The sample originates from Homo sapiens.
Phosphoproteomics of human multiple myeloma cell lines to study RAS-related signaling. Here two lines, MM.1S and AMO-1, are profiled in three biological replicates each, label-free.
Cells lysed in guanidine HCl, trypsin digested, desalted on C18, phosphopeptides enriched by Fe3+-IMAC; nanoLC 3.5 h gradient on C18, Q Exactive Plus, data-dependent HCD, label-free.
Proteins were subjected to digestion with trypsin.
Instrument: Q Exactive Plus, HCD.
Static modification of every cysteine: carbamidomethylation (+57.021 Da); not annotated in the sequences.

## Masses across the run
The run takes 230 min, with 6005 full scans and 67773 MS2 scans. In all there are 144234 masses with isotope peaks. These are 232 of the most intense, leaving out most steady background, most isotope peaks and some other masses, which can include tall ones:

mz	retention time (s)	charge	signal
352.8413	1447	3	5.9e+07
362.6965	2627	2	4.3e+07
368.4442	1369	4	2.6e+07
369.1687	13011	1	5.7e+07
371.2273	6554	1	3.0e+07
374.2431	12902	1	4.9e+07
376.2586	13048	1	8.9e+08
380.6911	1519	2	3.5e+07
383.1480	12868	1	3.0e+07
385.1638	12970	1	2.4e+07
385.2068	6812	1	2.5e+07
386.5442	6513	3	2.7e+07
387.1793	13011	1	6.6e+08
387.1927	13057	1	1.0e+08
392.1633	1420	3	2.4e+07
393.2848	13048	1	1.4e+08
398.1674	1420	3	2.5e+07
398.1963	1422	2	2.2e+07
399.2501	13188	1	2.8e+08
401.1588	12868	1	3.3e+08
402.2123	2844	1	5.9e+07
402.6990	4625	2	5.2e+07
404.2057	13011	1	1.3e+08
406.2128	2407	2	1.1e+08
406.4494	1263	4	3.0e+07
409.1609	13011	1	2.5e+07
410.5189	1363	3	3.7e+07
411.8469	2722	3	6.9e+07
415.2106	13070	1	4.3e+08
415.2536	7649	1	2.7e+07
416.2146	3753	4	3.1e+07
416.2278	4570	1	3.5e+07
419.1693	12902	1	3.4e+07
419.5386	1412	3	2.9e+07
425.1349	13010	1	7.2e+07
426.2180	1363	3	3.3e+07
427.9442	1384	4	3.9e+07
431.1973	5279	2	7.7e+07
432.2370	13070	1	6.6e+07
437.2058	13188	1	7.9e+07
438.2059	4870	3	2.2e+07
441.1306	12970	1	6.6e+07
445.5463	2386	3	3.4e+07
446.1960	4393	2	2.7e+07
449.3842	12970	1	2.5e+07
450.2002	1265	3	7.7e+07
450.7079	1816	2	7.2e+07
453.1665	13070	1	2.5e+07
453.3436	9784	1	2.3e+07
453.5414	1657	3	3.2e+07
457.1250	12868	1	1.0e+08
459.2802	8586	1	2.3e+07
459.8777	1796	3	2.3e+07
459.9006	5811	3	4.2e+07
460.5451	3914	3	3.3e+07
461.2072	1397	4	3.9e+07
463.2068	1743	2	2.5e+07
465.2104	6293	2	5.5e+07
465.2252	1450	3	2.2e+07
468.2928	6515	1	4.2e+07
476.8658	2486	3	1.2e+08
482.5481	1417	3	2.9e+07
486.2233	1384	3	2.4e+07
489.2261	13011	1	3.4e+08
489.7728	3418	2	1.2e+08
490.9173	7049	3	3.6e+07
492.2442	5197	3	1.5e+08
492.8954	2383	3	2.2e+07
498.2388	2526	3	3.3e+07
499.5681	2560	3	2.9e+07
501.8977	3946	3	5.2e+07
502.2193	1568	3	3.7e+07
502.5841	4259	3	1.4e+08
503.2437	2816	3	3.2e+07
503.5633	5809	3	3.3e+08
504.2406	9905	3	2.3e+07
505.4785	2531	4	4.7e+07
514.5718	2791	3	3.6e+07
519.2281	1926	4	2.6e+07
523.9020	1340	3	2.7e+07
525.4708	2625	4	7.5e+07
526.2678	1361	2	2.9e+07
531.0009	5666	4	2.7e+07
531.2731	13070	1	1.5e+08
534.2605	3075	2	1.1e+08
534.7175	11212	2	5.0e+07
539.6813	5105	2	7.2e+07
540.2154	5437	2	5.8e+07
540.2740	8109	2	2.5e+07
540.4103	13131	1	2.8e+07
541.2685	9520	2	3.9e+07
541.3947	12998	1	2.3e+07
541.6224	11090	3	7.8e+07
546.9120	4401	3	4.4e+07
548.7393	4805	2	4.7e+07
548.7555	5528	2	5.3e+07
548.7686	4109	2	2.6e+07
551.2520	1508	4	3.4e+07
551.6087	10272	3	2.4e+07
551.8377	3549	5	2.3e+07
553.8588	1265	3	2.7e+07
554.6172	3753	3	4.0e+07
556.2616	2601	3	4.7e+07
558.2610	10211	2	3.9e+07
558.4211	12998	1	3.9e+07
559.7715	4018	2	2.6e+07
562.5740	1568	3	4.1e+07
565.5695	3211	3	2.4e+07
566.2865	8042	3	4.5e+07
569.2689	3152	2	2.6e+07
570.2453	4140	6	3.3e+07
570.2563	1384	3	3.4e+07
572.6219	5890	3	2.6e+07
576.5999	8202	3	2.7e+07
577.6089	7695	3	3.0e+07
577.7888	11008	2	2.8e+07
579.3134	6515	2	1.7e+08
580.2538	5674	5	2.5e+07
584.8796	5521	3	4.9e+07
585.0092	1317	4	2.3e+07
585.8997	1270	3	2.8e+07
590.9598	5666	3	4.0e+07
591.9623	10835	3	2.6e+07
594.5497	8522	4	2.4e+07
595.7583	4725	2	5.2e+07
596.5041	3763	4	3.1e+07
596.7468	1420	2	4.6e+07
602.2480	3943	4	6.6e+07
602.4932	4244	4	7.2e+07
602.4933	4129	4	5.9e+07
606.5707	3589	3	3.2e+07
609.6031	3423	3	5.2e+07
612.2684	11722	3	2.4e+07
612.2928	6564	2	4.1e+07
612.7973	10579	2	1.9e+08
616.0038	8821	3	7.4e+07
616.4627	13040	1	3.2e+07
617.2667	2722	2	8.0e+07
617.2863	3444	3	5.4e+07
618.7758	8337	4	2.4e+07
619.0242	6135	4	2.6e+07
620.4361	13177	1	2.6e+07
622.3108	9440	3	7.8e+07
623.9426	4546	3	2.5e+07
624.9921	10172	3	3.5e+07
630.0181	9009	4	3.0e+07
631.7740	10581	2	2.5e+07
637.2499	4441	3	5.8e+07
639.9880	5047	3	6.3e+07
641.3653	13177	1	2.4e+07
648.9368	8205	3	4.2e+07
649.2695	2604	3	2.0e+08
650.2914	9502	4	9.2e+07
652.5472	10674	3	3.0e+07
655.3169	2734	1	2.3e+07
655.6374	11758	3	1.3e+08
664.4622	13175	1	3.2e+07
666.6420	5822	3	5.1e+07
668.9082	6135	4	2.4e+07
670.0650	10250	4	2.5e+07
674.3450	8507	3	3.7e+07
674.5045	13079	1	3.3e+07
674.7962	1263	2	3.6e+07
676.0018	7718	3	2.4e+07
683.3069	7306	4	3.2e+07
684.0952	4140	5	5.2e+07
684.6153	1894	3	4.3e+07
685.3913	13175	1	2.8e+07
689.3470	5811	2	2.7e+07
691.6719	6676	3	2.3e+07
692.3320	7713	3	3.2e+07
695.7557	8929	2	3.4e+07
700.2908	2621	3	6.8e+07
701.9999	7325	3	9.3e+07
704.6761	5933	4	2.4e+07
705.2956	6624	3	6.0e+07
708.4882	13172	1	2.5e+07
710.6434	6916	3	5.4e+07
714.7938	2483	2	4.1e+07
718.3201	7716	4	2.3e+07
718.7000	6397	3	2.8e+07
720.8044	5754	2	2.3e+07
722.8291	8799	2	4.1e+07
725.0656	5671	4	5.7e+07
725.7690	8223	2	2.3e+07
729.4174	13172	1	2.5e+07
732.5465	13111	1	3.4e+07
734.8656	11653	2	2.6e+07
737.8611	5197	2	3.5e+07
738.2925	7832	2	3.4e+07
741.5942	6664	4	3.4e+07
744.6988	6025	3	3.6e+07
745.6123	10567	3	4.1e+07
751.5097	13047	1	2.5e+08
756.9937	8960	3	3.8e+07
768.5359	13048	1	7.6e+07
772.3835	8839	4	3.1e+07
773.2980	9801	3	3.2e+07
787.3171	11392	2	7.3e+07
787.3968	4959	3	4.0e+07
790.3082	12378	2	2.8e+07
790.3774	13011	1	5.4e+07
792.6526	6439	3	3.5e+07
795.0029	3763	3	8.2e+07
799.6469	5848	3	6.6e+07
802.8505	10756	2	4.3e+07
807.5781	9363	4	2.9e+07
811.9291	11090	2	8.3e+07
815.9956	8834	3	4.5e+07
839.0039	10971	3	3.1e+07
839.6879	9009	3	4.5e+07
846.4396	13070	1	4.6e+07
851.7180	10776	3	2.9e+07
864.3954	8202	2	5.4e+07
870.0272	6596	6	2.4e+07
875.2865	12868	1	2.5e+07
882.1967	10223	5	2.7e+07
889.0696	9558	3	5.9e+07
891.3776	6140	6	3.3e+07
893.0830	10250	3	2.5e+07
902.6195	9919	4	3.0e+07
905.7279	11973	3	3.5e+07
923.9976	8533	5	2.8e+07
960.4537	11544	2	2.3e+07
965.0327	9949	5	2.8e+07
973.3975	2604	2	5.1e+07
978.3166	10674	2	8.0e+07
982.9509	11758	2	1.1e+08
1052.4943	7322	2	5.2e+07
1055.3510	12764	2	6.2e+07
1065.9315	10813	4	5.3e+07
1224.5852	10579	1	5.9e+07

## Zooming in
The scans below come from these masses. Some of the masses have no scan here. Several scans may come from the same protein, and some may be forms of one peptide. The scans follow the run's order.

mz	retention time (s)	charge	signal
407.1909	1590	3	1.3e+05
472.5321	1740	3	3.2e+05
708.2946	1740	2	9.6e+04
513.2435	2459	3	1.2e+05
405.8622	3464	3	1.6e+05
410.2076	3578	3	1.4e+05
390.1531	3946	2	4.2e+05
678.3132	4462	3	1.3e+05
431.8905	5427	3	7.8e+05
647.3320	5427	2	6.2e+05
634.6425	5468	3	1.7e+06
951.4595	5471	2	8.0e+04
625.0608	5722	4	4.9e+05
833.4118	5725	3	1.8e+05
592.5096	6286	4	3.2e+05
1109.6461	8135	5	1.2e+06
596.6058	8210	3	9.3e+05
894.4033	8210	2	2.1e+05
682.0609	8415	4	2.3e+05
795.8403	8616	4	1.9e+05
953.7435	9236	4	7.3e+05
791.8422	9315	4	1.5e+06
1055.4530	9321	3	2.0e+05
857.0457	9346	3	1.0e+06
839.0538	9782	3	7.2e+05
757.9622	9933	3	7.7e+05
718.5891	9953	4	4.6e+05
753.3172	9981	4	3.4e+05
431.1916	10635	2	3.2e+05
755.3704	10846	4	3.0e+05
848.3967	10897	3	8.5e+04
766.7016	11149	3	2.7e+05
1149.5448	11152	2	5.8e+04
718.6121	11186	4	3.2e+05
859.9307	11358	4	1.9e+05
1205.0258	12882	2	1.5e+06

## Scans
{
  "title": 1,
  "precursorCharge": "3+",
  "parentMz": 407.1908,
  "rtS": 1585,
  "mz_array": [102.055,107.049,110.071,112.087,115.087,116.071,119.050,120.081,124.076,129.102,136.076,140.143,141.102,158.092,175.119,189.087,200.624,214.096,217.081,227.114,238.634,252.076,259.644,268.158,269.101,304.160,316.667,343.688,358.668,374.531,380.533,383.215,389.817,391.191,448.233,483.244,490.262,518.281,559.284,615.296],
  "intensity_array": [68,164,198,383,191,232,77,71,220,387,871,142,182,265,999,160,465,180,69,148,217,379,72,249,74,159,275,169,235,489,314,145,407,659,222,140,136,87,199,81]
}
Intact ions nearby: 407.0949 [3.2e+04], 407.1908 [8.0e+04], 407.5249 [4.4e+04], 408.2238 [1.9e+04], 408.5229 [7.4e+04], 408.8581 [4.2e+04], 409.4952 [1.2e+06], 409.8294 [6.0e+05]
Best candidate: SRRYS(ph)VSER
Est. probability: 0.95
From: Histone-lysine N-methyltransferase 2A (KMT2A, Q03164)
Marked peaks: 175.119: y1; 304.160: y2; 391.191: y3; 490.262: y4; 200.624: b3^2; 158.092: y1-17; 559.284: y5-98; 227.114: b2-17; 383.215: b3-17; 316.667: b5-98^2; 374.531: precursor-98^3; 189.087: int(SE-28); 217.081: int(SE); 102.055: imm E; 112.087: imm R-17; 136.076: imm Y

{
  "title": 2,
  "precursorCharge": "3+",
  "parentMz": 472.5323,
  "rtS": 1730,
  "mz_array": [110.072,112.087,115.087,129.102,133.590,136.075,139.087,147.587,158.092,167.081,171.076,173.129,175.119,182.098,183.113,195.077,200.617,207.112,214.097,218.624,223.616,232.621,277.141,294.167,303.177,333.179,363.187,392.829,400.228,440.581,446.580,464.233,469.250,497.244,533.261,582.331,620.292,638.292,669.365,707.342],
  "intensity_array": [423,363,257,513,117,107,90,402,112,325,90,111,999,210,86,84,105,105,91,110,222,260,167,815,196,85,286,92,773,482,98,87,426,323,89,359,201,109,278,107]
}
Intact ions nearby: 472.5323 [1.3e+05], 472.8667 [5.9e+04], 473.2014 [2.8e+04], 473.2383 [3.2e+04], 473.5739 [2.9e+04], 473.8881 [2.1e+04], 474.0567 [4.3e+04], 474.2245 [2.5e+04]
Best candidate: RHS(ph)TSSLS(ph)PQR
Est. probability: 0.95
From: Histone-lysine N-methyltransferase 2A (KMT2A, Q03164)
Marked peaks: 175.119: y1; 303.177: y2; 400.228: y3; 200.617: y3^2; 294.167: b2; 147.587: b2^2; 158.092: y1-17; 469.250: y4-98; 582.331: y5-98; 669.365: y6-98; 277.141: b2-17; 363.187: b3-98; 182.098: b3-98^2; 464.233: b4-98; 232.621: b4-98^2; 638.292: b6-98; 110.072: imm H; 112.087: imm R-17

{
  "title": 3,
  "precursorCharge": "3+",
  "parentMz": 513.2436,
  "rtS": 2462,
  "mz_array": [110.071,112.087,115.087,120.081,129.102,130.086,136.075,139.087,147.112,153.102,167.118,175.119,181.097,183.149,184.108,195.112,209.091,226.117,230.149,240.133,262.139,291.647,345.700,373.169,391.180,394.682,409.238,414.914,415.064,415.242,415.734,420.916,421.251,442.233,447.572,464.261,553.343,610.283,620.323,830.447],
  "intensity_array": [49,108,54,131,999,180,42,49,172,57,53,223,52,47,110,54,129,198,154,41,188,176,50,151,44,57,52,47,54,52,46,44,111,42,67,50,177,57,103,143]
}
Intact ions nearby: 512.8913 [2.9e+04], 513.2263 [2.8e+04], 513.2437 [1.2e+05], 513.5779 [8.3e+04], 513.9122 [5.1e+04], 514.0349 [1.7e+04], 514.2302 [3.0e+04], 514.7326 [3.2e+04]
Best candidate: DKEGT(ph)PPLTKEDK
Est. probability: 0.99
From: Histone-lysine N-methyltransferase 2A (KMT2A, Q03164)
Marked peaks: 147.112: y1; 262.139: y2; 391.180: y3; 620.323: y5; 415.734: y7^2; 464.261: y8^2; 373.169: b3; 129.102: y1-18; 130.086: y1-17; 226.117: b2-18; 610.283: b6-98

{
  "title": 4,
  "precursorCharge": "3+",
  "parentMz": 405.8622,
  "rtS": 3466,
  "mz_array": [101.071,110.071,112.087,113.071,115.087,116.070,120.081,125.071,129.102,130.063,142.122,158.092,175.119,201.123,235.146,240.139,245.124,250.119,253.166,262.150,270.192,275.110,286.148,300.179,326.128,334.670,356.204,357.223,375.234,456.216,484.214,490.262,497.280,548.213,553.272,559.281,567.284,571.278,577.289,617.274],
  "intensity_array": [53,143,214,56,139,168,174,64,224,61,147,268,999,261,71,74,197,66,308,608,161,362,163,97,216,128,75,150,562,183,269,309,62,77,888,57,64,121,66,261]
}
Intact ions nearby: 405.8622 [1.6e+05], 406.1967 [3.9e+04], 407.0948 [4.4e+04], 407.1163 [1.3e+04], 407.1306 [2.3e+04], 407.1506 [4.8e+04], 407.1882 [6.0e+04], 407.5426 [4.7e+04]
Best candidate: LRTS(ph)TSDLSR
Est. probability: 0.50
Next best: LRT(ph)STSDLSR (0.20); LRTST(ph)SDLSR (0.20); LRTSTS(ph)DLSR (0.10)
The site of the modification is ambiguous.
From: Rho GTPase-activating protein 21 (ARHGAP21, Q5T5U3)
Marked peaks for the leading candidate: 175.119: y1; 262.150: y2; 375.234: y3; 490.262: y4; 577.289: y5; 270.192: b2; 158.092: y1-17; 245.124: y2-17; 357.223: y3-18; 559.281: y5-18; 253.166: b2-17; 201.123: int(LS); 112.087: imm R-17

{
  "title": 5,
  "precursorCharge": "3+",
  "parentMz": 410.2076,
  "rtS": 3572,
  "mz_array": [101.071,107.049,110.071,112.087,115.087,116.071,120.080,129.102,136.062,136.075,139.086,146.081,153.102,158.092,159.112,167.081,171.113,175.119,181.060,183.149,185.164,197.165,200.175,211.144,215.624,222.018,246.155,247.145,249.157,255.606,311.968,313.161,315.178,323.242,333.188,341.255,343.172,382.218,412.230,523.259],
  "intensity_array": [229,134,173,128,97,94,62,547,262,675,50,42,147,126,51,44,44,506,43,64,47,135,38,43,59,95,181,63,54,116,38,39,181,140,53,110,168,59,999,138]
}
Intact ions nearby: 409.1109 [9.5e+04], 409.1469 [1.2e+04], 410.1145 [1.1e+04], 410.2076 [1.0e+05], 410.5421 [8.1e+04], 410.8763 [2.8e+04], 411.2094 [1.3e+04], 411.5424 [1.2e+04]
Best candidate: KVIYSQPS(ph)AR
Est. probability: 0.50
Next best: KVIYS(ph)QPSAR (0.40)
The site of the modification is ambiguous.
From: Junctional adhesion molecule A (F11R, Q9Y624)
Marked peaks for the leading candidate: 175.119: y1; 246.155: y2; 255.606: y4^2; 341.255: b3; 158.092: y1-17; 315.178: y3-98; 412.230: y4-98; 211.144: b2-17; 323.242: b3-18; 200.175: a2; 101.071: imm Q; 112.087: imm R-17; 136.075: imm Y

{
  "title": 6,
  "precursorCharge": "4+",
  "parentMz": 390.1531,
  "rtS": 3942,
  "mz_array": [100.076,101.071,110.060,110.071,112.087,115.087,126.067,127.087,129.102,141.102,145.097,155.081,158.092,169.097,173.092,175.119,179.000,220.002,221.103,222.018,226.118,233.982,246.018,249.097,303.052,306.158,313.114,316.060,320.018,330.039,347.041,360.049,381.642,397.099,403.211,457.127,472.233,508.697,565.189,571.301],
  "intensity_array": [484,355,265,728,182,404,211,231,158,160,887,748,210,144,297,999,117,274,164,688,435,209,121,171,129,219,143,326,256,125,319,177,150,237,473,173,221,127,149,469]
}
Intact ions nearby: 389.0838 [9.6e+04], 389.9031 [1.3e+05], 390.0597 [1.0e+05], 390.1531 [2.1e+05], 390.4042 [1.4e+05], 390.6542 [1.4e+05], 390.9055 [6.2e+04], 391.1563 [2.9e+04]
Best candidate: no reliable match

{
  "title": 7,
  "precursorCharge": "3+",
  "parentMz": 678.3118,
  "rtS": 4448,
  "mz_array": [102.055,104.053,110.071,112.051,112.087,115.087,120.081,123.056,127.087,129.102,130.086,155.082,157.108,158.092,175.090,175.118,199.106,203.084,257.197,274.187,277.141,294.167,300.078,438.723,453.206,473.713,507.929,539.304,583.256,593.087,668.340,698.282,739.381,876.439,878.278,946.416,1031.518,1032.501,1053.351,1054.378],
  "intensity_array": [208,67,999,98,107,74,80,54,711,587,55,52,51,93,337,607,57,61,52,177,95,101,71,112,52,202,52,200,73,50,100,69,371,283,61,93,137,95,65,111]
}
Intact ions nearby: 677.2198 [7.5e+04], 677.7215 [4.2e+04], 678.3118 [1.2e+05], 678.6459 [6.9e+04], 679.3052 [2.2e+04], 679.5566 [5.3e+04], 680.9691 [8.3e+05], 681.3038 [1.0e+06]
Best candidate: HRWPT(ph)GDNIHAEHQVR
Est. probability: 0.99
From: Pumilio homolog 1 (PUM1, Q14671)
Marked peaks: 175.118: y1; 274.187: y2; 539.304: y4; 668.340: y5; 739.381: y6; 876.439: y7; 438.723: y7^2; 294.167: b2; 157.108: y1-18; 158.092: y1-17; 277.141: b2-17; 946.416: b8-98; 473.713: b8-98^2; 102.055: imm E; 110.071: imm H; 112.087: imm R-17

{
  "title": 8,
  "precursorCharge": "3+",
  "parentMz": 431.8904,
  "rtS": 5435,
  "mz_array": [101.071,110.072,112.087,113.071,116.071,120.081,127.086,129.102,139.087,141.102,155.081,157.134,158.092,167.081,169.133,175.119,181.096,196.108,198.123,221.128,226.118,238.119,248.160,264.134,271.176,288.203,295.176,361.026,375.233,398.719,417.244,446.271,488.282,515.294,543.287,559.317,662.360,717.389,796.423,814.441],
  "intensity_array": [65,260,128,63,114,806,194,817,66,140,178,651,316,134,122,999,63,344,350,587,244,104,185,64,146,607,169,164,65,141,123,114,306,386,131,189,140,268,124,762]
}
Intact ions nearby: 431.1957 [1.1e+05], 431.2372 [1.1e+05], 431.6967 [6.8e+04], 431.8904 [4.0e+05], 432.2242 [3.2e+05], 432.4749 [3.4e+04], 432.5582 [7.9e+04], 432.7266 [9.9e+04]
Best candidate: ALS(ph)KPGTAAELR
Est. probability: 0.95
From: Dedicator of cytokinesis protein 9 (DOCK9, Q9BZ29)
Marked peaks: 175.119: y1; 288.203: y2; 417.244: y3; 488.282: y4; 559.317: y5; 717.389: y7; 814.441: y8; 158.092: y1-17; 271.176: y2-17; 796.423: y8-18; 398.719: y8-18^2; 157.134: a2; 127.086: int(PG-28); 155.081: int(PG); 112.087: imm R-17

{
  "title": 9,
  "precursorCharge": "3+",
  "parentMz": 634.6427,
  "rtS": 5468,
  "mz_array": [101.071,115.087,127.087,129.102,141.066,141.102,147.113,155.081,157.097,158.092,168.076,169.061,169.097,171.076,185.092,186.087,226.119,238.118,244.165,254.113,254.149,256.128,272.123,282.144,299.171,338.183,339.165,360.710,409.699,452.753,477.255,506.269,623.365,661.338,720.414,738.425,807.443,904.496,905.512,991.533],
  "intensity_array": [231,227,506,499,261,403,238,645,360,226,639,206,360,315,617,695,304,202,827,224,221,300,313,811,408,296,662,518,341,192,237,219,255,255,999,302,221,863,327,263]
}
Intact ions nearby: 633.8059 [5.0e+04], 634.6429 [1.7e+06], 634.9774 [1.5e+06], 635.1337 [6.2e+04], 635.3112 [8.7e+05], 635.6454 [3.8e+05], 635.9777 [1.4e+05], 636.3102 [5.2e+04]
Best candidate: QGLGPASTTSPSPGPRS(ph)PK
Est. probability: 0.99
From: Rho GTPase-activating protein 4 (ARHGAP4, P98171)
Marked peaks: 147.113: y1; 244.165: y2; 409.699: y7^2; 186.087: b2; 299.171: b3; 129.102: y1-18; 157.097: y3-98^2; 623.365: y6-98; 720.414: y7-98; 360.710: y7-98^2; 807.443: y8-98; 904.496: y9-98; 452.753: y9-98^2; 991.533: y10-98; 168.076: b2-18; 169.061: b2-17; 282.144: b3-17; 338.183: b4-18; 339.165: b4-17; 506.269: b6-18; 101.071: a1; 158.092: a2; 127.087: int(GP-28); 141.102: int(PA-28); 155.081: int(GP); 169.097: int(PA); 185.092: int(SP); 226.119: int(GPA); 238.118: int(PAS-18); 254.113: int(SPS-18); 256.128: int(PAS); 272.123: int(SPS)

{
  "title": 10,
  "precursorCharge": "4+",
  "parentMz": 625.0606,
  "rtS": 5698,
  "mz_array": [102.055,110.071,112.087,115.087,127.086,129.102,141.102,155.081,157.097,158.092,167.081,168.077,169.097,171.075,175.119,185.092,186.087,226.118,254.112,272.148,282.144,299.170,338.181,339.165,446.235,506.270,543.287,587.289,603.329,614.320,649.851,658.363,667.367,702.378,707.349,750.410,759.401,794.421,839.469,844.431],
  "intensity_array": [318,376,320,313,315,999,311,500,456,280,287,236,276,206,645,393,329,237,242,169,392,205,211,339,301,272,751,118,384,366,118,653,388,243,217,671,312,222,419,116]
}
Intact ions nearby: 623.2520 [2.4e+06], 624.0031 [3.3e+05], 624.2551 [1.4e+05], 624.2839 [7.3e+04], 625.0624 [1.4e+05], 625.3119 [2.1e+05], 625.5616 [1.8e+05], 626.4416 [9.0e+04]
Compared with scan 9, the neutral mass is about 595.31 Da heavier. The peaks in common include that scan's b2 and b3. Shifted by that mass, divided by the ion's charge: scan 9's y2 to 839.469 (y8 here), y7^2 to 707.349 (y13^2 here).
Best candidate: QGLGPASTTSPSPGPRS(ph)PKAPPSSR
Est. probability: 0.60
Next best: QGLGPASTTSPS(ph)PGPRSPKAPPSSR (0.10); QGLGPASTTS(ph)PSPGPRSPKAPPSSR (0.10); other (0.20)
The site of the modification is ambiguous.
From: Rho GTPase-activating protein 4 (ARHGAP4, P98171)
Marked peaks for the leading candidate: 175.119: y1; 446.235: y4; 543.287: y5; 272.148: y5^2; 614.320: y6; 839.469: y8; 707.349: y13^2; 186.087: b2; 299.170: b3; 658.363: y13-98^2; 750.410: y15-98^2; 168.077: b2-18; 282.144: b3-17; 338.181: b4-18; 339.165: b4-17; 506.270: b6-18; 158.092: a2; 127.086: int(GP-28); 141.102: int(PA-28); 155.081: int(GP); 157.097: int(SP-28); 167.081: int(SP-18); 169.097: int(PA); 185.092: int(SP); 226.118: int(GPA); 112.087: imm R-17

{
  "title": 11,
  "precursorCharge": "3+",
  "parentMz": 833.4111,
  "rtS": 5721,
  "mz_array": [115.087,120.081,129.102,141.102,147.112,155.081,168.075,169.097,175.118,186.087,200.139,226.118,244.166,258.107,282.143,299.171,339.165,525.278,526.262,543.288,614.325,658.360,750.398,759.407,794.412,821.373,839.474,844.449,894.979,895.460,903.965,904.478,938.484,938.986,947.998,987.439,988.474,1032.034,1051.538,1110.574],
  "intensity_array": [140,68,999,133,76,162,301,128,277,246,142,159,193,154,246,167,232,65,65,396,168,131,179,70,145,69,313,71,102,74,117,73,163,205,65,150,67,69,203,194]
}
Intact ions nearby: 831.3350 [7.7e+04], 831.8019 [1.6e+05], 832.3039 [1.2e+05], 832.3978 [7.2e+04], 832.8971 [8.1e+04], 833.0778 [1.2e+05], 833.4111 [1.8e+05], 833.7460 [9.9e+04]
Best candidate: QGLGPASTTSPSPGPRS(ph)PKAPPSSR as its M+1 isotope
Est. probability: 0.60
Next best: QGLGPASTTS(ph)PSPGPRSPKAPPSSR as its M+1 isotope (0.20); QGLGPASTTSPS(ph)PGPRSPKAPPSSR as its M+1 isotope (0.05); other (0.15)
The site of the modification is ambiguous.
From: Rho GTPase-activating protein 4 (ARHGAP4, P98171)
Marked peaks for the leading candidate: 175.118: y1; 543.288: y5; 614.325: y6; 839.474: y8; 186.087: b2; 299.171: b3; 525.278: y5-18; 526.262: y5-17; 658.360: y13-98^2; 844.449: y17-98^2; 894.979: y18-98^2; 938.484: y19-98^2; 168.075: b2-18; 282.143: b3-17; 339.165: b4-17; 821.373: b17-17^2; 141.102: int(PA-28); 155.081: int(GP); 169.097: int(PA); 200.139: int(KA); 226.118: int(GPA); 938.986: y19-98^2 isotope

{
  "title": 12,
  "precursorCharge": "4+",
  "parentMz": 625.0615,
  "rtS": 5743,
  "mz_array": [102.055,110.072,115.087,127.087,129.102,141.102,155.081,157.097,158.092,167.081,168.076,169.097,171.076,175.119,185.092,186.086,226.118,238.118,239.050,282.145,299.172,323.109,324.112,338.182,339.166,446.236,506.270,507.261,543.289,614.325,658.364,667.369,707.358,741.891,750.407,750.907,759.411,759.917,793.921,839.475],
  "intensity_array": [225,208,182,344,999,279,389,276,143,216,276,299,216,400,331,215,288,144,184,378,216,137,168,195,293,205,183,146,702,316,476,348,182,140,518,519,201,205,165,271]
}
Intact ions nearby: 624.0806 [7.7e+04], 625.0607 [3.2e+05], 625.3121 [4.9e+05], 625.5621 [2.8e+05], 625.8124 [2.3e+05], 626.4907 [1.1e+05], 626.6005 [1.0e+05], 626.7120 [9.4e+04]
Relative to scan 9, this peptide measures about 595.31 Da heavier. The peaks in common include scan 9's b2 and b3. Shifted by that mass, divided by the ion's charge: that scan's y2 to 839.475 (y8 here), y7^2 to 707.358 (y13^2 here).
Best candidate: QGLGPASTTSPSPGPRS(ph)PKAPPSSR
Est. probability: 0.65
Next best: QGLGPASTTSPS(ph)PGPRSPKAPPSSR (0.15); QGLGPASTTS(ph)PSPGPRSPKAPPSSR (0.10)
The site of the modification is ambiguous.
From: Rho GTPase-activating protein 4 (ARHGAP4, P98171)
Marked peaks for the leading candidate: 175.119: y1; 446.236: y4; 543.289: y5; 614.325: y6; 839.475: y8; 707.358: y13^2; 186.086: b2; 299.172: b3; 658.364: y13-98^2; 750.407: y15-98^2; 793.921: y16-98^2; 168.076: b2-18; 282.145: b3-17; 338.182: b4-18; 339.166: b4-17; 506.270: b6-18; 507.261: b6-17; 158.092: a2; 127.087: int(GP-28); 141.102: int(PA-28); 155.081: int(GP); 157.097: int(SP-28); 167.081: int(SP-18); 169.097: int(PA); 185.092: int(SP); 226.118: int(GPA); 750.907: y15-98^2 isotope

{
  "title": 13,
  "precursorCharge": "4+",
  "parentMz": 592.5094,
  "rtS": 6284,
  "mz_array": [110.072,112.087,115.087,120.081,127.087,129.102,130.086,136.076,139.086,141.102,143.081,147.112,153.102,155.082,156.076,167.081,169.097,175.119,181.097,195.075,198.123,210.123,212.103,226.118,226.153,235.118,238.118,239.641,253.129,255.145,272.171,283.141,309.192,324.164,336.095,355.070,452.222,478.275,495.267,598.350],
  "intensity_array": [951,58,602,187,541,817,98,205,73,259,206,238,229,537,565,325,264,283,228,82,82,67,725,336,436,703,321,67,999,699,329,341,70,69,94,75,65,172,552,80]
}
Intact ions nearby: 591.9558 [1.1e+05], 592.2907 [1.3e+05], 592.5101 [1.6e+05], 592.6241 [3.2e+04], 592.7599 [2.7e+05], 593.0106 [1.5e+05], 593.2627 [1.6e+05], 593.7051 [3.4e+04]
Best candidate: GPGAPAS(ph)PSASHPQGLDTT(ph)PKPH
Est. probability: 0.20
Next best: GPGAPAS(ph)PSAS(ph)HPQGLDTTPKPH (0.15); GPGAPAS(ph)PS(ph)ASHPQGLDTTPKPH (0.10); GPGAPAS(ph)PSASHPQGLDT(ph)TPKPH (0.10); other (0.45)
The site of the modification is ambiguous.
From: Rho GTPase-activating protein 4 (ARHGAP4, P98171), if the peptide is right
Marked peaks for the leading candidate: 156.076: y1; 253.129: y2; 478.275: y4; 239.641: y4^2; 155.082: b2; 212.103: b3; 283.141: b4; 235.118: y2-18; 127.087: a2; 255.145: a4; 226.118: int(PGA); 336.095: int(PAS(ph)); 110.072: imm H

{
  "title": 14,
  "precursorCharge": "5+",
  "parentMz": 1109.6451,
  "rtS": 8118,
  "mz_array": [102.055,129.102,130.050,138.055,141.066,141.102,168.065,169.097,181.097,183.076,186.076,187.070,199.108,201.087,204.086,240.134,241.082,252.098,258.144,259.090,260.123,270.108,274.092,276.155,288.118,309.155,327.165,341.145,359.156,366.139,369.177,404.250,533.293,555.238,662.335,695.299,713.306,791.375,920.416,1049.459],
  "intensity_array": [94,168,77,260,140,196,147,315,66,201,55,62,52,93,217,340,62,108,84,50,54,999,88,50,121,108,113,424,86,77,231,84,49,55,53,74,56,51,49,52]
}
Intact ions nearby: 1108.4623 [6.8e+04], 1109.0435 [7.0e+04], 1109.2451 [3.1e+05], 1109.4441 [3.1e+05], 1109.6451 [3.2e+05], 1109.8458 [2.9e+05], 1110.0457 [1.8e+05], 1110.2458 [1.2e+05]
Best candidate: no confident match

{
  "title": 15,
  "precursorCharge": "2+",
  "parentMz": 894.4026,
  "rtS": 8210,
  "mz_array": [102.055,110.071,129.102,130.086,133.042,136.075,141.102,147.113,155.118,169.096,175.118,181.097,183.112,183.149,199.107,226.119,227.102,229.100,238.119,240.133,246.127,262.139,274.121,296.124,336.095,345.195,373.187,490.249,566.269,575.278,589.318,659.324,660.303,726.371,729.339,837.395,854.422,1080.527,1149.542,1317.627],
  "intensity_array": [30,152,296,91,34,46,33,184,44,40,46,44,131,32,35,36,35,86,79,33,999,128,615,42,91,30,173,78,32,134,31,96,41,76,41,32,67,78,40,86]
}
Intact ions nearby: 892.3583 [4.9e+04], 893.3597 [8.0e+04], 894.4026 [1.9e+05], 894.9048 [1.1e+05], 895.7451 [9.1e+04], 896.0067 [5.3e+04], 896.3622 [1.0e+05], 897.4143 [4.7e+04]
Best candidate: CLVPAS(ph)PEQHVEVDK
Est. probability: 0.99
From: Rho GTPase-activating protein 4 (ARHGAP4, P98171)
Marked peaks: 147.113: y1; 262.139: y2; 490.249: y4; 589.318: y5; 726.371: y6; 854.422: y7; 1080.527: y9; 274.121: b2; 373.187: b3; 129.102: y1-18; 130.086: y1-17; 837.395: y7-17; 1149.542: y10-98; 575.278: y10-98^2; 1317.627: y12-98; 659.324: y12-98^2; 133.042: a1; 246.127: a2; 345.195: a3; 141.102: int(PA-28); 169.096: int(PA); 199.107: int(PE-28); 227.102: int(PE); 336.095: int(PAS(ph)); 102.055: imm E; 110.071: imm H

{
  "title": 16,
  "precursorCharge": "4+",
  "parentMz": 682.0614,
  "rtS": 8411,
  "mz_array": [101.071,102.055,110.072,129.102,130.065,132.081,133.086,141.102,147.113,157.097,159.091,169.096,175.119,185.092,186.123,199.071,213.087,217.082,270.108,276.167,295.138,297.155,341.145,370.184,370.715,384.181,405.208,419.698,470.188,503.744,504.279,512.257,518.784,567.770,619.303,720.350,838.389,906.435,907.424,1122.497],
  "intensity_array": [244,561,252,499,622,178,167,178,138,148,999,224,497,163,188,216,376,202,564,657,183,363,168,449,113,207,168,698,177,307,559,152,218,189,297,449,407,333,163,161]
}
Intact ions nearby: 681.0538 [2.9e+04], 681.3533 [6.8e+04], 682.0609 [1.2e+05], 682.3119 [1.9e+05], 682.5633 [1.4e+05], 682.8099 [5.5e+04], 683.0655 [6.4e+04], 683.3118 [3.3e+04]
Best candidate: RRSS(ph)TVAPAQPDGAESEWTDVETR
Est. probability: 0.40
Next best: RRS(ph)STVAPAQPDGAESEWTDVETR (0.40); RRSST(ph)VAPAQPDGAESEWTDVETR (0.20)
The site of the modification is ambiguous.
From: Kinesin-like protein KIF23 (KIF23, Q02241)
Marked peaks for the leading candidate: 175.119: y1; 276.167: y2; 405.208: y3; 504.279: y4; 619.303: y5; 720.350: y6; 906.435: y7; 1122.497: y9; 384.181: b6^2; 838.389: b7; 419.698: b7^2; 503.744: b9^2; 567.770: b10^2; 370.715: b7-98^2; 518.784: b10-98^2; 141.102: int(AP-28); 169.096: int(AP); 185.092: int(PD-28); 199.071: int(ES-18); 213.087: int(PD); 217.082: int(ES); 270.108: int(PDG); 297.155: int(PAQ); 341.145: int(QPD); 470.188: int(PDGAE); 101.071: imm Q; 102.055: imm E; 159.091: imm W

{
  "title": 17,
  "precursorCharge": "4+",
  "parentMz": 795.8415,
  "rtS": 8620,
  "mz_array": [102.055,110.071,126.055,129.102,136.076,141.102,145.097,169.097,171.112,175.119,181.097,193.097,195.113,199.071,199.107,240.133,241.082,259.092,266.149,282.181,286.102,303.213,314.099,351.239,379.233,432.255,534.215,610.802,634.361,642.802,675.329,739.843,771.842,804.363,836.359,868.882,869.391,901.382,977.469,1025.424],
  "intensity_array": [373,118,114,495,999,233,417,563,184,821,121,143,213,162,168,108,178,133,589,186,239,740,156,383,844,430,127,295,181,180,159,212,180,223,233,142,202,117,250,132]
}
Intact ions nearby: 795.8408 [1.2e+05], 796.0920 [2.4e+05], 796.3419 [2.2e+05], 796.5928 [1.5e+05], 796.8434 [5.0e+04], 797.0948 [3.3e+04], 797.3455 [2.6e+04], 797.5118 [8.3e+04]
Best candidate: TAPPALPTGY(ph)DSEEEEESRPM(ox)SYDEKR
Est. probability: 0.20
Next best: T(ph)APPALPTGYDSEEEEESRPM(ox)SYDEKR (0.15); TAPPALPTGYDS(ph)EEEEESRPM(ox)SYDEKR (0.10); TAPPALPT(ph)GYDSEEEEESRPM(ox)SYDEKR (0.10); other (0.45)
The site of the modification is ambiguous.
From: Bromodomain-containing protein 2 (BRD2, P25440), if the peptide is right
Marked peaks for the leading candidate: 175.119: y1; 303.213: y2; 432.255: y3; 642.802: y10^2; 771.842: y12^2; 836.359: y13^2; 977.469: y8-64; 610.802: y10-64^2; 739.843: y12-64^2; 804.363: y13-64^2; 145.097: a2; 266.149: int(APP); 282.181: int(PAL); 379.233: int(PPAL); 102.055: imm E; 136.076: imm Y

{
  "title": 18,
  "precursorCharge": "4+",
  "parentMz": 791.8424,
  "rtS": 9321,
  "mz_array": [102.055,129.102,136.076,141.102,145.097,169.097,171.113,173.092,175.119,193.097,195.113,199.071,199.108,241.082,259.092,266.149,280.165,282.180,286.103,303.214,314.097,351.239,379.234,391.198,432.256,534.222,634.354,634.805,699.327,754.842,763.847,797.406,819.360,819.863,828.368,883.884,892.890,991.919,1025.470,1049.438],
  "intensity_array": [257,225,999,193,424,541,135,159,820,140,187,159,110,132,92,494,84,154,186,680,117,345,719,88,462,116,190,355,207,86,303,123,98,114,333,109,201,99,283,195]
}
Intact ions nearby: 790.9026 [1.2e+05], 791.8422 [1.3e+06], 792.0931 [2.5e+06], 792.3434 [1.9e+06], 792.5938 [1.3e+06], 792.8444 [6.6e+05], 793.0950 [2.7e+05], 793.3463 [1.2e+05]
Best candidate: TAPPALPTGYDS(ph)EEEEESRPMSYDEKR
Est. probability: 0.85
Next best: other (0.15)
From: Bromodomain-containing protein 2 (BRD2, P25440)
Marked peaks: 175.119: y1; 303.214: y2; 432.256: y3; 1025.470: y8; 634.805: y10^2; 699.327: y11^2; 763.847: y12^2; 828.368: y13^2; 892.890: y14^2; 173.092: b2; 754.842: y12-18^2; 819.360: y13-18^2; 819.863: y13-17^2; 883.884: y14-18^2; 991.919: y16-98^2; 1049.438: y17-98^2; 145.097: a2; 141.102: int(AP-28); 169.097: int(AP); 171.113: int(PT-28); 195.113: int(PP); 199.108: int(PT); 241.082: int(EE-18); 259.092: int(EE); 266.149: int(APP); 282.180: int(PAL); 379.234: int(PPAL); 534.222: int(PTGYD); 102.055: imm E; 136.076: imm Y

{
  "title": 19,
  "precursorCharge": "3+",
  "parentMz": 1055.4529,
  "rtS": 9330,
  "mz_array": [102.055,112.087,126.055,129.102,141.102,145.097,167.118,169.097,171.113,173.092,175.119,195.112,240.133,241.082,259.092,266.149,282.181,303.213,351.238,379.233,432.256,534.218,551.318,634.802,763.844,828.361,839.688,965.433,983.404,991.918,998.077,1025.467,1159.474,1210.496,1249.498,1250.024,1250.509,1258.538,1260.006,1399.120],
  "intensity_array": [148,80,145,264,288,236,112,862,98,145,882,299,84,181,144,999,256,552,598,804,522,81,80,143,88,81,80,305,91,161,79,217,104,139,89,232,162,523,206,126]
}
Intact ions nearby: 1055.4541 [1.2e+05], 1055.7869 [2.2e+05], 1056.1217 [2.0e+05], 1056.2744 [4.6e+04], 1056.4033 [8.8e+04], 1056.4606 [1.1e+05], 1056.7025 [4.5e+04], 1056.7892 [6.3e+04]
Same neutral mass as scan 18, in a different charge state and at about the same time. Shared peaks include scan 18's b2, y1, y2, y3, y8, y10^2, y12^2 and y13^2.
Best candidate: TAPPALPTGYDS(ph)EEEEESRPMSYDEKR
Est. probability: 0.90
From: Bromodomain-containing protein 2 (BRD2, P25440)
Marked peaks: 175.119: y1; 303.213: y2; 432.256: y3; 1025.467: y8; 634.802: y10^2; 763.844: y12^2; 828.361: y13^2; 173.092: b2; 551.318: b6; 991.918: y16-98^2; 1159.474: y19-98^2; 1258.538: y21-98^2; 1399.120: y24-98^2; 145.097: a2; 266.149: int(APP); 282.181: int(PAL); 379.233: int(PPAL); 534.218: int(PTGYD); 102.055: imm E; 112.087: imm R-17

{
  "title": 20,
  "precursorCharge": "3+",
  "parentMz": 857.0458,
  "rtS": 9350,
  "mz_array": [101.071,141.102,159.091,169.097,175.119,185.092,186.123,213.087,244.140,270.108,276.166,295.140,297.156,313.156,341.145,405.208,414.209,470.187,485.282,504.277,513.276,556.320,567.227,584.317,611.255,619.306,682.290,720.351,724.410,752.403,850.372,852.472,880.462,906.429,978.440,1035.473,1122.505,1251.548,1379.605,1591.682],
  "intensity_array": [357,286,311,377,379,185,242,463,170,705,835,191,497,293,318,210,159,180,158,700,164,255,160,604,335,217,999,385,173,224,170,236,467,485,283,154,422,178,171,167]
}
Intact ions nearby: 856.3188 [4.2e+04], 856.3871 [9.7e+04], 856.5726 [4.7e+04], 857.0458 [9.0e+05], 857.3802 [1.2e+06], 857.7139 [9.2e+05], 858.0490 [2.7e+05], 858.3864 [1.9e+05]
Best candidate: RSS(ph)TVAPAQPDGAESEWTDVETR
Est. probability: 0.65
Next best: RS(ph)STVAPAQPDGAESEWTDVETR (0.20); RSST(ph)VAPAQPDGAESEWTDVETR (0.15)
The site of the modification is ambiguous.
From: Kinesin-like protein KIF23 (KIF23, Q02241)
Marked peaks for the leading candidate: 175.119: y1; 276.166: y2; 405.208: y3; 504.277: y4; 619.306: y5; 720.351: y6; 906.429: y7; 1035.473: y8; 1122.505: y9; 1251.548: y10; 1379.605: y12; 1591.682: y14; 244.140: b2; 611.255: b5; 682.290: b6; 850.372: b8; 978.440: b9; 414.209: b4-98; 513.276: b5-98; 584.317: b6-98; 752.403: b8-98; 880.462: b9-98; 141.102: int(AP-28); 169.097: int(AP); 185.092: int(PD-28); 213.087: int(PD); 270.108: int(PDG); 297.156: int(PAQ); 341.145: int(QPD); 470.187: int(PDGAE); 101.071: imm Q; 159.091: imm W

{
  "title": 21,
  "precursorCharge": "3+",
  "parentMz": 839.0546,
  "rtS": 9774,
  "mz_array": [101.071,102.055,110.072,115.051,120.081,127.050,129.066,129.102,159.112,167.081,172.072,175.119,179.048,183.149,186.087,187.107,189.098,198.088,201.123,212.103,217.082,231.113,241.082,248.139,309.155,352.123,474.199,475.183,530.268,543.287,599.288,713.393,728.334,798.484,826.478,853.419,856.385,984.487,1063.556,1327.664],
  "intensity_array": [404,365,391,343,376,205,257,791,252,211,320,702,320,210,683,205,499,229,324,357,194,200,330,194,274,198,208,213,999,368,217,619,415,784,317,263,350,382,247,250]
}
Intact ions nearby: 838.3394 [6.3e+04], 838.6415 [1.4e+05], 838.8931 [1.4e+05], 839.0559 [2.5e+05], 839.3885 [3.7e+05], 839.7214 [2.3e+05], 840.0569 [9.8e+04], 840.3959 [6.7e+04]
Best candidate: GGGQSVQFTDIETLKQES(ph)PNGSR
Est. probability: 0.90
From: Kinesin-like protein KIF23 (KIF23, Q02241)
Marked peaks: 175.119: y1; 530.268: y5; 115.051: b2; 172.072: b3; 599.288: y6-98; 728.334: y7-98; 856.385: y8-98; 984.487: y9-98; 1327.664: y12-98; 101.071: imm Q; 102.055: imm E; 120.081: imm F

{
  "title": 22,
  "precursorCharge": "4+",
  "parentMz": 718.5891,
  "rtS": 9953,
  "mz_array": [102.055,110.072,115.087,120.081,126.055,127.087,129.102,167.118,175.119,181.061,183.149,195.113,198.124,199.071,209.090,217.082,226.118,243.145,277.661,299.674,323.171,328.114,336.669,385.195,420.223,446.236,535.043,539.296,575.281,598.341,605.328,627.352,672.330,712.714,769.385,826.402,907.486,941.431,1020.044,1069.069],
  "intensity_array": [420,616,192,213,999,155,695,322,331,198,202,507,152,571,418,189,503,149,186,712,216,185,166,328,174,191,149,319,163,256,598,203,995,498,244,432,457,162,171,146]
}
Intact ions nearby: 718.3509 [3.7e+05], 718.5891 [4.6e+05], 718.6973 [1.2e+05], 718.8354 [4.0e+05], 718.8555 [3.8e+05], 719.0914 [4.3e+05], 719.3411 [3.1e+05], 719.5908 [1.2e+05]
Best candidate: NKFGS(ph)ADNIAHLKDPLEDGPPEEAAR
Est. probability: 0.90
From: Transmembrane and coiled-coil domains protein 2 (TMCC2, O75069)
Marked peaks: 175.119: y1; 446.236: y4; 575.281: y5; 672.330: y6; 336.669: y6^2; 769.385: y7; 385.195: y7^2; 826.402: y8; 941.431: y9; 243.145: b2; 226.118: b2-17; 102.055: imm E; 110.072: imm H; 120.081: imm F

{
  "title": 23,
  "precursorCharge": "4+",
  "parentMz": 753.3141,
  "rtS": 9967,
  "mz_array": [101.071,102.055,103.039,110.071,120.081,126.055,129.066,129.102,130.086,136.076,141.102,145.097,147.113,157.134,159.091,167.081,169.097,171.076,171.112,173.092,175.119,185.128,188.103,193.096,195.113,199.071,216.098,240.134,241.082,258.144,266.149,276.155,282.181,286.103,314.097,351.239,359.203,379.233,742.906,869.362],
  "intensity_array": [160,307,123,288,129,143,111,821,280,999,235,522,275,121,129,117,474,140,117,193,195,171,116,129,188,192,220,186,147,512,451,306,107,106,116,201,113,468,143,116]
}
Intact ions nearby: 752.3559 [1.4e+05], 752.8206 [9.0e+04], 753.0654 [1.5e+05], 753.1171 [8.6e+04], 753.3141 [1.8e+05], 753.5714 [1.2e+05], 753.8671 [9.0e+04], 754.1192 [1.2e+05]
Best candidate: TAPPALPTGY(ph)DSEEEEESRPMSYDEK as its M+2 isotope
Est. probability: 0.20
Next best: TAPPALPTGYDS(ph)EEEEESRPMSYDEK as its M+2 isotope (0.15); TAPPALPTGYDSEEEEES(ph)RPMSYDEK as its M+2 isotope (0.10); TAPPALPT(ph)GYDSEEEEESRPMSYDEK as its M+2 isotope (0.10); other (0.45)
The site of the modification is ambiguous.
From: Bromodomain-containing protein 2 (BRD2, P25440), if the peptide is right
Marked peaks for the leading candidate: 147.113: y1; 276.155: y2; 869.362: y7; 173.092: b2; 129.102: y1-18; 130.086: y1-17; 258.144: y2-18; 145.097: a2; 266.149: int(APP); 282.181: int(PAL); 379.233: int(PPAL); 102.055: imm E; 136.076: imm Y

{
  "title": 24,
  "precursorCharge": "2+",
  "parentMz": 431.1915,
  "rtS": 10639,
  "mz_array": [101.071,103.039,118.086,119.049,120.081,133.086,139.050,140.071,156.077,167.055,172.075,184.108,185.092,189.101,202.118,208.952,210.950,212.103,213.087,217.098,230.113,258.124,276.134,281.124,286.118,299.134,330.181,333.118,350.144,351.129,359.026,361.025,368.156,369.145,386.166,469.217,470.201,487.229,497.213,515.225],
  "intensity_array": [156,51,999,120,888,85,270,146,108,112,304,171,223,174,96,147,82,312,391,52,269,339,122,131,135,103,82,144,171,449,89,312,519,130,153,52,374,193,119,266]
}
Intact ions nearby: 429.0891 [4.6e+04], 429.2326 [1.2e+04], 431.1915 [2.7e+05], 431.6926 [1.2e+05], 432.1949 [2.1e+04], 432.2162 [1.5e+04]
Best candidate: QTSS(ph)FLV
Est. probability: 0.70
Next best: QTS(ph)SFLV (0.25)
The site of the modification is ambiguous.
From: Junctional adhesion molecule A (F11R, Q9Y624)
Marked peaks for the leading candidate: 118.086: y1; 230.113: b2; 212.103: b2-18; 213.087: b2-17; 299.134: b3-18; 386.166: b4-98; 101.071: a1; 202.118: a2; 120.081: imm F

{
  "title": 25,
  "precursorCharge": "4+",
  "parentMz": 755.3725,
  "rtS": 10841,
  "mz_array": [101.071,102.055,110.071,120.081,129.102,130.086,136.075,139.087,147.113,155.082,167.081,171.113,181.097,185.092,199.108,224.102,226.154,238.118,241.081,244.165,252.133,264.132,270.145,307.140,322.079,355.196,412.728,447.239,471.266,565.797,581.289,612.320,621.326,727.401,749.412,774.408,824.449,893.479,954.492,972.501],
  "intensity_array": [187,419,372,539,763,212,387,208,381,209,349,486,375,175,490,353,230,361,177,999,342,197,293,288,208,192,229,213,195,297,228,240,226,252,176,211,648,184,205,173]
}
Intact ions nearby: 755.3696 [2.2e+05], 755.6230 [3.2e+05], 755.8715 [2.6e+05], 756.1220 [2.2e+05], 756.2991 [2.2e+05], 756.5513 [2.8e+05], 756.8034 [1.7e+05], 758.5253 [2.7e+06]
Best candidate: RKADTTTPTPTAILAPGS(ph)PAS(ph)PPGSLEPK
Est. probability: 0.65
Next best: RKADTTTPTPT(ph)AILAPGSPAS(ph)PPGSLEPK (0.10); RKADTTTPT(ph)PTAILAPGSPAS(ph)PPGSLEPK (0.10)
The site of the modification is ambiguous.
From: Bromodomain-containing protein 2 (BRD2, P25440)
Marked peaks for the leading candidate: 147.113: y1; 244.165: y2; 727.401: y7; 824.449: y8; 412.728: y8^2; 471.266: b4; 774.408: b7; 972.501: b9; 621.326: b12^2; 129.102: y1-18; 130.086: y1-17; 226.154: y2-18; 355.196: y3-18; 447.239: y9-98^2; 954.492: b9-18; 612.320: b12-18^2; 252.133: int(PPG); 270.145: int(PTA); 322.079: int(PGS(ph)); 581.289: int(PPGSLE); 102.055: imm E

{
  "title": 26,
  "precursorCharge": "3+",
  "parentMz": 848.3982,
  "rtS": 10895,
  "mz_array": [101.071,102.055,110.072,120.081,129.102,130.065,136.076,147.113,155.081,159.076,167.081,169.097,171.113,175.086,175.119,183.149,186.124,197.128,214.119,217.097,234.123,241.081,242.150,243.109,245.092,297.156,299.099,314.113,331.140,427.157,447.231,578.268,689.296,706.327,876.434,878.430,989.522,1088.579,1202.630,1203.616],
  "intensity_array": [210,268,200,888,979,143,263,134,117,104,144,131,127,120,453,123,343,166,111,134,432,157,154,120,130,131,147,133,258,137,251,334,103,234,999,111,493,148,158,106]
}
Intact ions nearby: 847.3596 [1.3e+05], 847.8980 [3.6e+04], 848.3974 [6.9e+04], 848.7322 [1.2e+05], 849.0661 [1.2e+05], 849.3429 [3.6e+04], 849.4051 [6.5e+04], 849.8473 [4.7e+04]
Best candidate: NFS(ph)DNQLQEGKNVIGLQMGTNR
Est. probability: 0.90
From: Transgelin-2 (TAGLN2, P37802)
Marked peaks: 175.119: y1; 447.231: y4; 578.268: y5; 706.327: y6; 876.434: y8; 989.522: y9; 1088.579: y10; 1202.630: y11; 689.296: y6-17; 245.092: b2-17; 331.140: b3-98; 234.123: a2; 159.076: int(GT); 171.113: int(IG); 186.124: int(GK); 214.119: int(NV); 242.150: int(QL); 243.109: int(NQ); 101.071: imm Q; 102.055: imm E; 120.081: imm F

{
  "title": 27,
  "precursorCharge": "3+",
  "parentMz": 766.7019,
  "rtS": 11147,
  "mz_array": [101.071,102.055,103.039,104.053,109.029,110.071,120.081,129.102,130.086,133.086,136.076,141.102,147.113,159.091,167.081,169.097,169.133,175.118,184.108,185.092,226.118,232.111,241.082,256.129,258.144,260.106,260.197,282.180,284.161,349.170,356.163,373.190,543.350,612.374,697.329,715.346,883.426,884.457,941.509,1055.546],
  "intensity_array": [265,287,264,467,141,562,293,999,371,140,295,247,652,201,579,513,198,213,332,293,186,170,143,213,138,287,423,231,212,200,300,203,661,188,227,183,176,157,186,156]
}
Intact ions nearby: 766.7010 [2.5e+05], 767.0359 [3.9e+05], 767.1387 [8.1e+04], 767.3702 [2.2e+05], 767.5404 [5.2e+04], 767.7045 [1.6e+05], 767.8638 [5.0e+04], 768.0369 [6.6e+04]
Best candidate: QMLATTSPALMNGSGQS(ph)PSVLK
Est. probability: 0.85
Next best: other (0.15)
From: Dedicator of cytokinesis protein 9 (DOCK9, Q9BZ29)
Marked peaks: 147.113: y1; 260.197: y2; 543.350: y5; 260.106: b2; 373.190: b3; 129.102: y1-18; 130.086: y1-17; 612.374: y6-98; 941.509: y10-98; 1055.546: y11-98; 356.163: b3-17; 715.346: b7-18; 883.426: b9-18; 101.071: a1; 232.111: a2; 256.129: int(SPA); 282.180: int(PAL); 284.161: int(PSV); 104.053: imm M

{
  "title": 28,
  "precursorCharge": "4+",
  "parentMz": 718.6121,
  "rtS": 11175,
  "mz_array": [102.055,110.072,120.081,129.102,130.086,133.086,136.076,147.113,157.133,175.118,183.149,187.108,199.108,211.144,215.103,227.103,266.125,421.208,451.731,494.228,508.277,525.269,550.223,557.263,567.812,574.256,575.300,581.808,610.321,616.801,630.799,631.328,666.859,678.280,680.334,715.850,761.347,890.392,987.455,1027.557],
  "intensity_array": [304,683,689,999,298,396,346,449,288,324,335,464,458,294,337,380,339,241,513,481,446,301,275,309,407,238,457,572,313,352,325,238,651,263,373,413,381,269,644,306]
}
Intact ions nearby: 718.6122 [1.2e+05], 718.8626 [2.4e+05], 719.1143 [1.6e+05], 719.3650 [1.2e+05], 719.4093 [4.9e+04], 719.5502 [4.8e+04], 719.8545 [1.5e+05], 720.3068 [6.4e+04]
Best candidate: LPLTRS(ph)HNNFVAILDLPEGEHQYK
Est. probability: 0.60
Next best: LPLT(ph)RSHNNFVAILDLPEGEHQYK (0.30)
The site of the modification is ambiguous.
From: 5'-AMP-activated protein kinase subunit beta-1 (PRKAB1, Q9Y478)
Marked peaks for the leading candidate: 147.113: y1; 575.300: y4; 761.347: y6; 890.392: y7; 987.455: y8; 494.228: y8^2; 211.144: b2; 557.263: b9^2; 630.799: b10^2; 680.334: b11^2; 715.850: b12^2; 129.102: y1-18; 130.086: y1-17; 421.208: y3-17; 508.277: b9-98^2; 581.808: b10-98^2; 666.859: b12-98^2; 183.149: a2; 199.108: int(PE-28); 227.103: int(PE); 266.125: int(HQ); 550.223: int(PEGEH); 678.280: int(PEGEHQ); 102.055: imm E; 110.072: imm H; 120.081: imm F; 136.076: imm Y

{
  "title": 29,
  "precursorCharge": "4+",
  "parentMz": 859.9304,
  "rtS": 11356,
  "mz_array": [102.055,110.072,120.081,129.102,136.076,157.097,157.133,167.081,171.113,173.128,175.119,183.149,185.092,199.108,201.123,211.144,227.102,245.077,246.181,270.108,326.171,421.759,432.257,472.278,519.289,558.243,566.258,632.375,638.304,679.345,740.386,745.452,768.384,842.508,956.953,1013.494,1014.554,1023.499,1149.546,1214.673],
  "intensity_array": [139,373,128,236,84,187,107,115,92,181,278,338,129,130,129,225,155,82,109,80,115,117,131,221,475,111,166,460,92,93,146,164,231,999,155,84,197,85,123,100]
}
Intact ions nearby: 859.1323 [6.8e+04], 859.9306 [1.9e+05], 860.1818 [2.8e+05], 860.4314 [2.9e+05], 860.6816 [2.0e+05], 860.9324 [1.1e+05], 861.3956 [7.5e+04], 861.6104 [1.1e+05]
Best candidate: SPGCRPLPSAGS(ph)PTPTTHEIVTVGDPLLSSGLR
Est. probability: 0.65
Next best: SPGCRPLPSAGSPT(ph)PTTHEIVTVGDPLLSSGLR (0.10); other (0.25)
The site of the modification is ambiguous.
From: Histone-lysine N-methyltransferase 2A (KMT2A, Q03164), if the peptide is right
Marked peaks for the leading candidate: 175.119: y1; 432.257: y4; 519.289: y5; 632.375: y6; 745.452: y7; 842.508: y8; 421.759: y8^2; 1014.554: y10; 1214.673: y12; 185.092: b2; 558.243: b5; 768.384: b7; 1023.499: b10; 167.081: b2-18; 1149.546: b12-98; 956.953: b19-98^2; 1013.494: b20-98^2; 157.097: a2; 740.386: a7; 171.113: int(GL); 173.128: int(VT-28); 183.149: int(PL-28); 199.108: int(PT); 201.123: int(VT); 211.144: int(PL); 270.108: int(GDP); 326.171: int(DPL); 566.258: int(PTTHE); 679.345: int(PTTHEI); 102.055: imm E; 110.072: imm H

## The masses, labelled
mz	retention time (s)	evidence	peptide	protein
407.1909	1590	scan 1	SRRYS(ph)VSER	KMT2A
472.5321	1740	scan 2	RHS(ph)TSSLS(ph)PQR	KMT2A
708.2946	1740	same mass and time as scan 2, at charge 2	RHS(ph)TSSLS(ph)PQR	KMT2A
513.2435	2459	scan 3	DKEGT(ph)PPLTKEDK	KMT2A
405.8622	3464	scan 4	LRTS(ph)TSDLSR (site uncertain)	ARHGAP21
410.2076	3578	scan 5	KVIYSQPS(ph)AR (site uncertain)	F11R
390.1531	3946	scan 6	unlabelled	-
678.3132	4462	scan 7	HRWPT(ph)GDNIHAEHQVR	PUM1
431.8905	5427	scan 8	ALS(ph)KPGTAAELR	DOCK9
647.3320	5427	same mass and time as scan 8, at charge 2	ALS(ph)KPGTAAELR	DOCK9
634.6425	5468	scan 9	QGLGPASTTSPSPGPRS(ph)PK	ARHGAP4
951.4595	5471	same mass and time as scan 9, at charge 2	QGLGPASTTSPSPGPRS(ph)PK	ARHGAP4
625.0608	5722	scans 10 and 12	QGLGPASTTSPSPGPRS(ph)PKAPPSSR (site uncertain)	ARHGAP4
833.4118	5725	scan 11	QGLGPASTTSPSPGPRS(ph)PKAPPSSR as its M+1 isotope (site uncertain)	ARHGAP4
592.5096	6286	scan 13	GPGAPAS(ph)PSASHPQGLDTT(ph)PKPH (only a guess)	ARHGAP4, if the peptide is right
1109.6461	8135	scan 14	unlabelled	-
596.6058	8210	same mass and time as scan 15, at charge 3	CLVPAS(ph)PEQHVEVDK	ARHGAP4
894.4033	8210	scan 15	CLVPAS(ph)PEQHVEVDK	ARHGAP4
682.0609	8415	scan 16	RRSS(ph)TVAPAQPDGAESEWTDVETR (site uncertain)	KIF23
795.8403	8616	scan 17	TAPPALPTGY(ph)DSEEEEESRPM(ox)SYDEKR (only a guess)	BRD2, if the peptide is right
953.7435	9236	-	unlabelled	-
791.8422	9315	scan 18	TAPPALPTGYDS(ph)EEEEESRPMSYDEKR	BRD2
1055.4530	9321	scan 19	TAPPALPTGYDS(ph)EEEEESRPMSYDEKR	BRD2
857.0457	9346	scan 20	RSS(ph)TVAPAQPDGAESEWTDVETR (site uncertain)	KIF23
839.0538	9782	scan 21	GGGQSVQFTDIETLKQES(ph)PNGSR	KIF23
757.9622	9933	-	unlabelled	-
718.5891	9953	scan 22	NKFGS(ph)ADNIAHLKDPLEDGPPEEAAR	TMCC2
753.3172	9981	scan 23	TAPPALPTGY(ph)DSEEEEESRPMSYDEK as its M+2 isotope (only a guess)	BRD2, if the peptide is right
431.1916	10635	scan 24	QTSS(ph)FLV (site uncertain)	F11R
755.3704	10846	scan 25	RKADTTTPTPTAILAPGS(ph)PAS(ph)PPGSLEPK (site uncertain)	BRD2
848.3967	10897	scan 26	NFS(ph)DNQLQEGKNVIGLQMGTNR	TAGLN2
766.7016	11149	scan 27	QMLATTSPALMNGSGQS(ph)PSVLK	DOCK9
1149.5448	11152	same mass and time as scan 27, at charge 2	QMLATTSPALMNGSGQS(ph)PSVLK	DOCK9
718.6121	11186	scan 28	LPLTRS(ph)HNNFVAILDLPEGEHQYK (site uncertain)	PRKAB1
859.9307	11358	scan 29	SPGCRPLPSAGS(ph)PTPTTHEIVTVGDPLLSSGLR (uncertain)	KMT2A, if the peptide is right
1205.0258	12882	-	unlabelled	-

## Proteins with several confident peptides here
- Scans 1, 2 and 3: 3 peptides of Histone-lysine N-methyltransferase 2A (KMT2A, Q03164). These scans cover residues 333-345, 528-536 and 2194-2204 of its 3969 residues. Scan 29 may belong here too.
- Scans 5 and 24: 2 peptides of Junctional adhesion molecule A (F11R, Q9Y624). These scans cover residues 277-286 and 293-299 of its 299 residues.
- Scans 8 and 27: 2 peptides of Dedicator of cytokinesis protein 9 (DOCK9, Q9BZ29). These scans cover residues 19-30 and 427-448 of its 2069 residues.
- Scans 9, 10, 11, 12 and 15: 3 peptides of Rho GTPase-activating protein 4 (ARHGAP4, P98171). These scans cover residues 855-869 and 890-914 of its 946 residues. Scan 13 may belong here too.
- Scans 16, 20 and 21: 3 peptides of Kinesin-like protein KIF23 (KIF23, Q02241). These scans cover residues 885-907 and 909-932 of its 960 residues.
- Scans 18, 19 and 25: 2 peptides of Bromodomain-containing protein 2 (BRD2, P25440). These scans cover residues 281-309 and 622-648 of its 801 residues. Scans 17 and 23 may belong here too.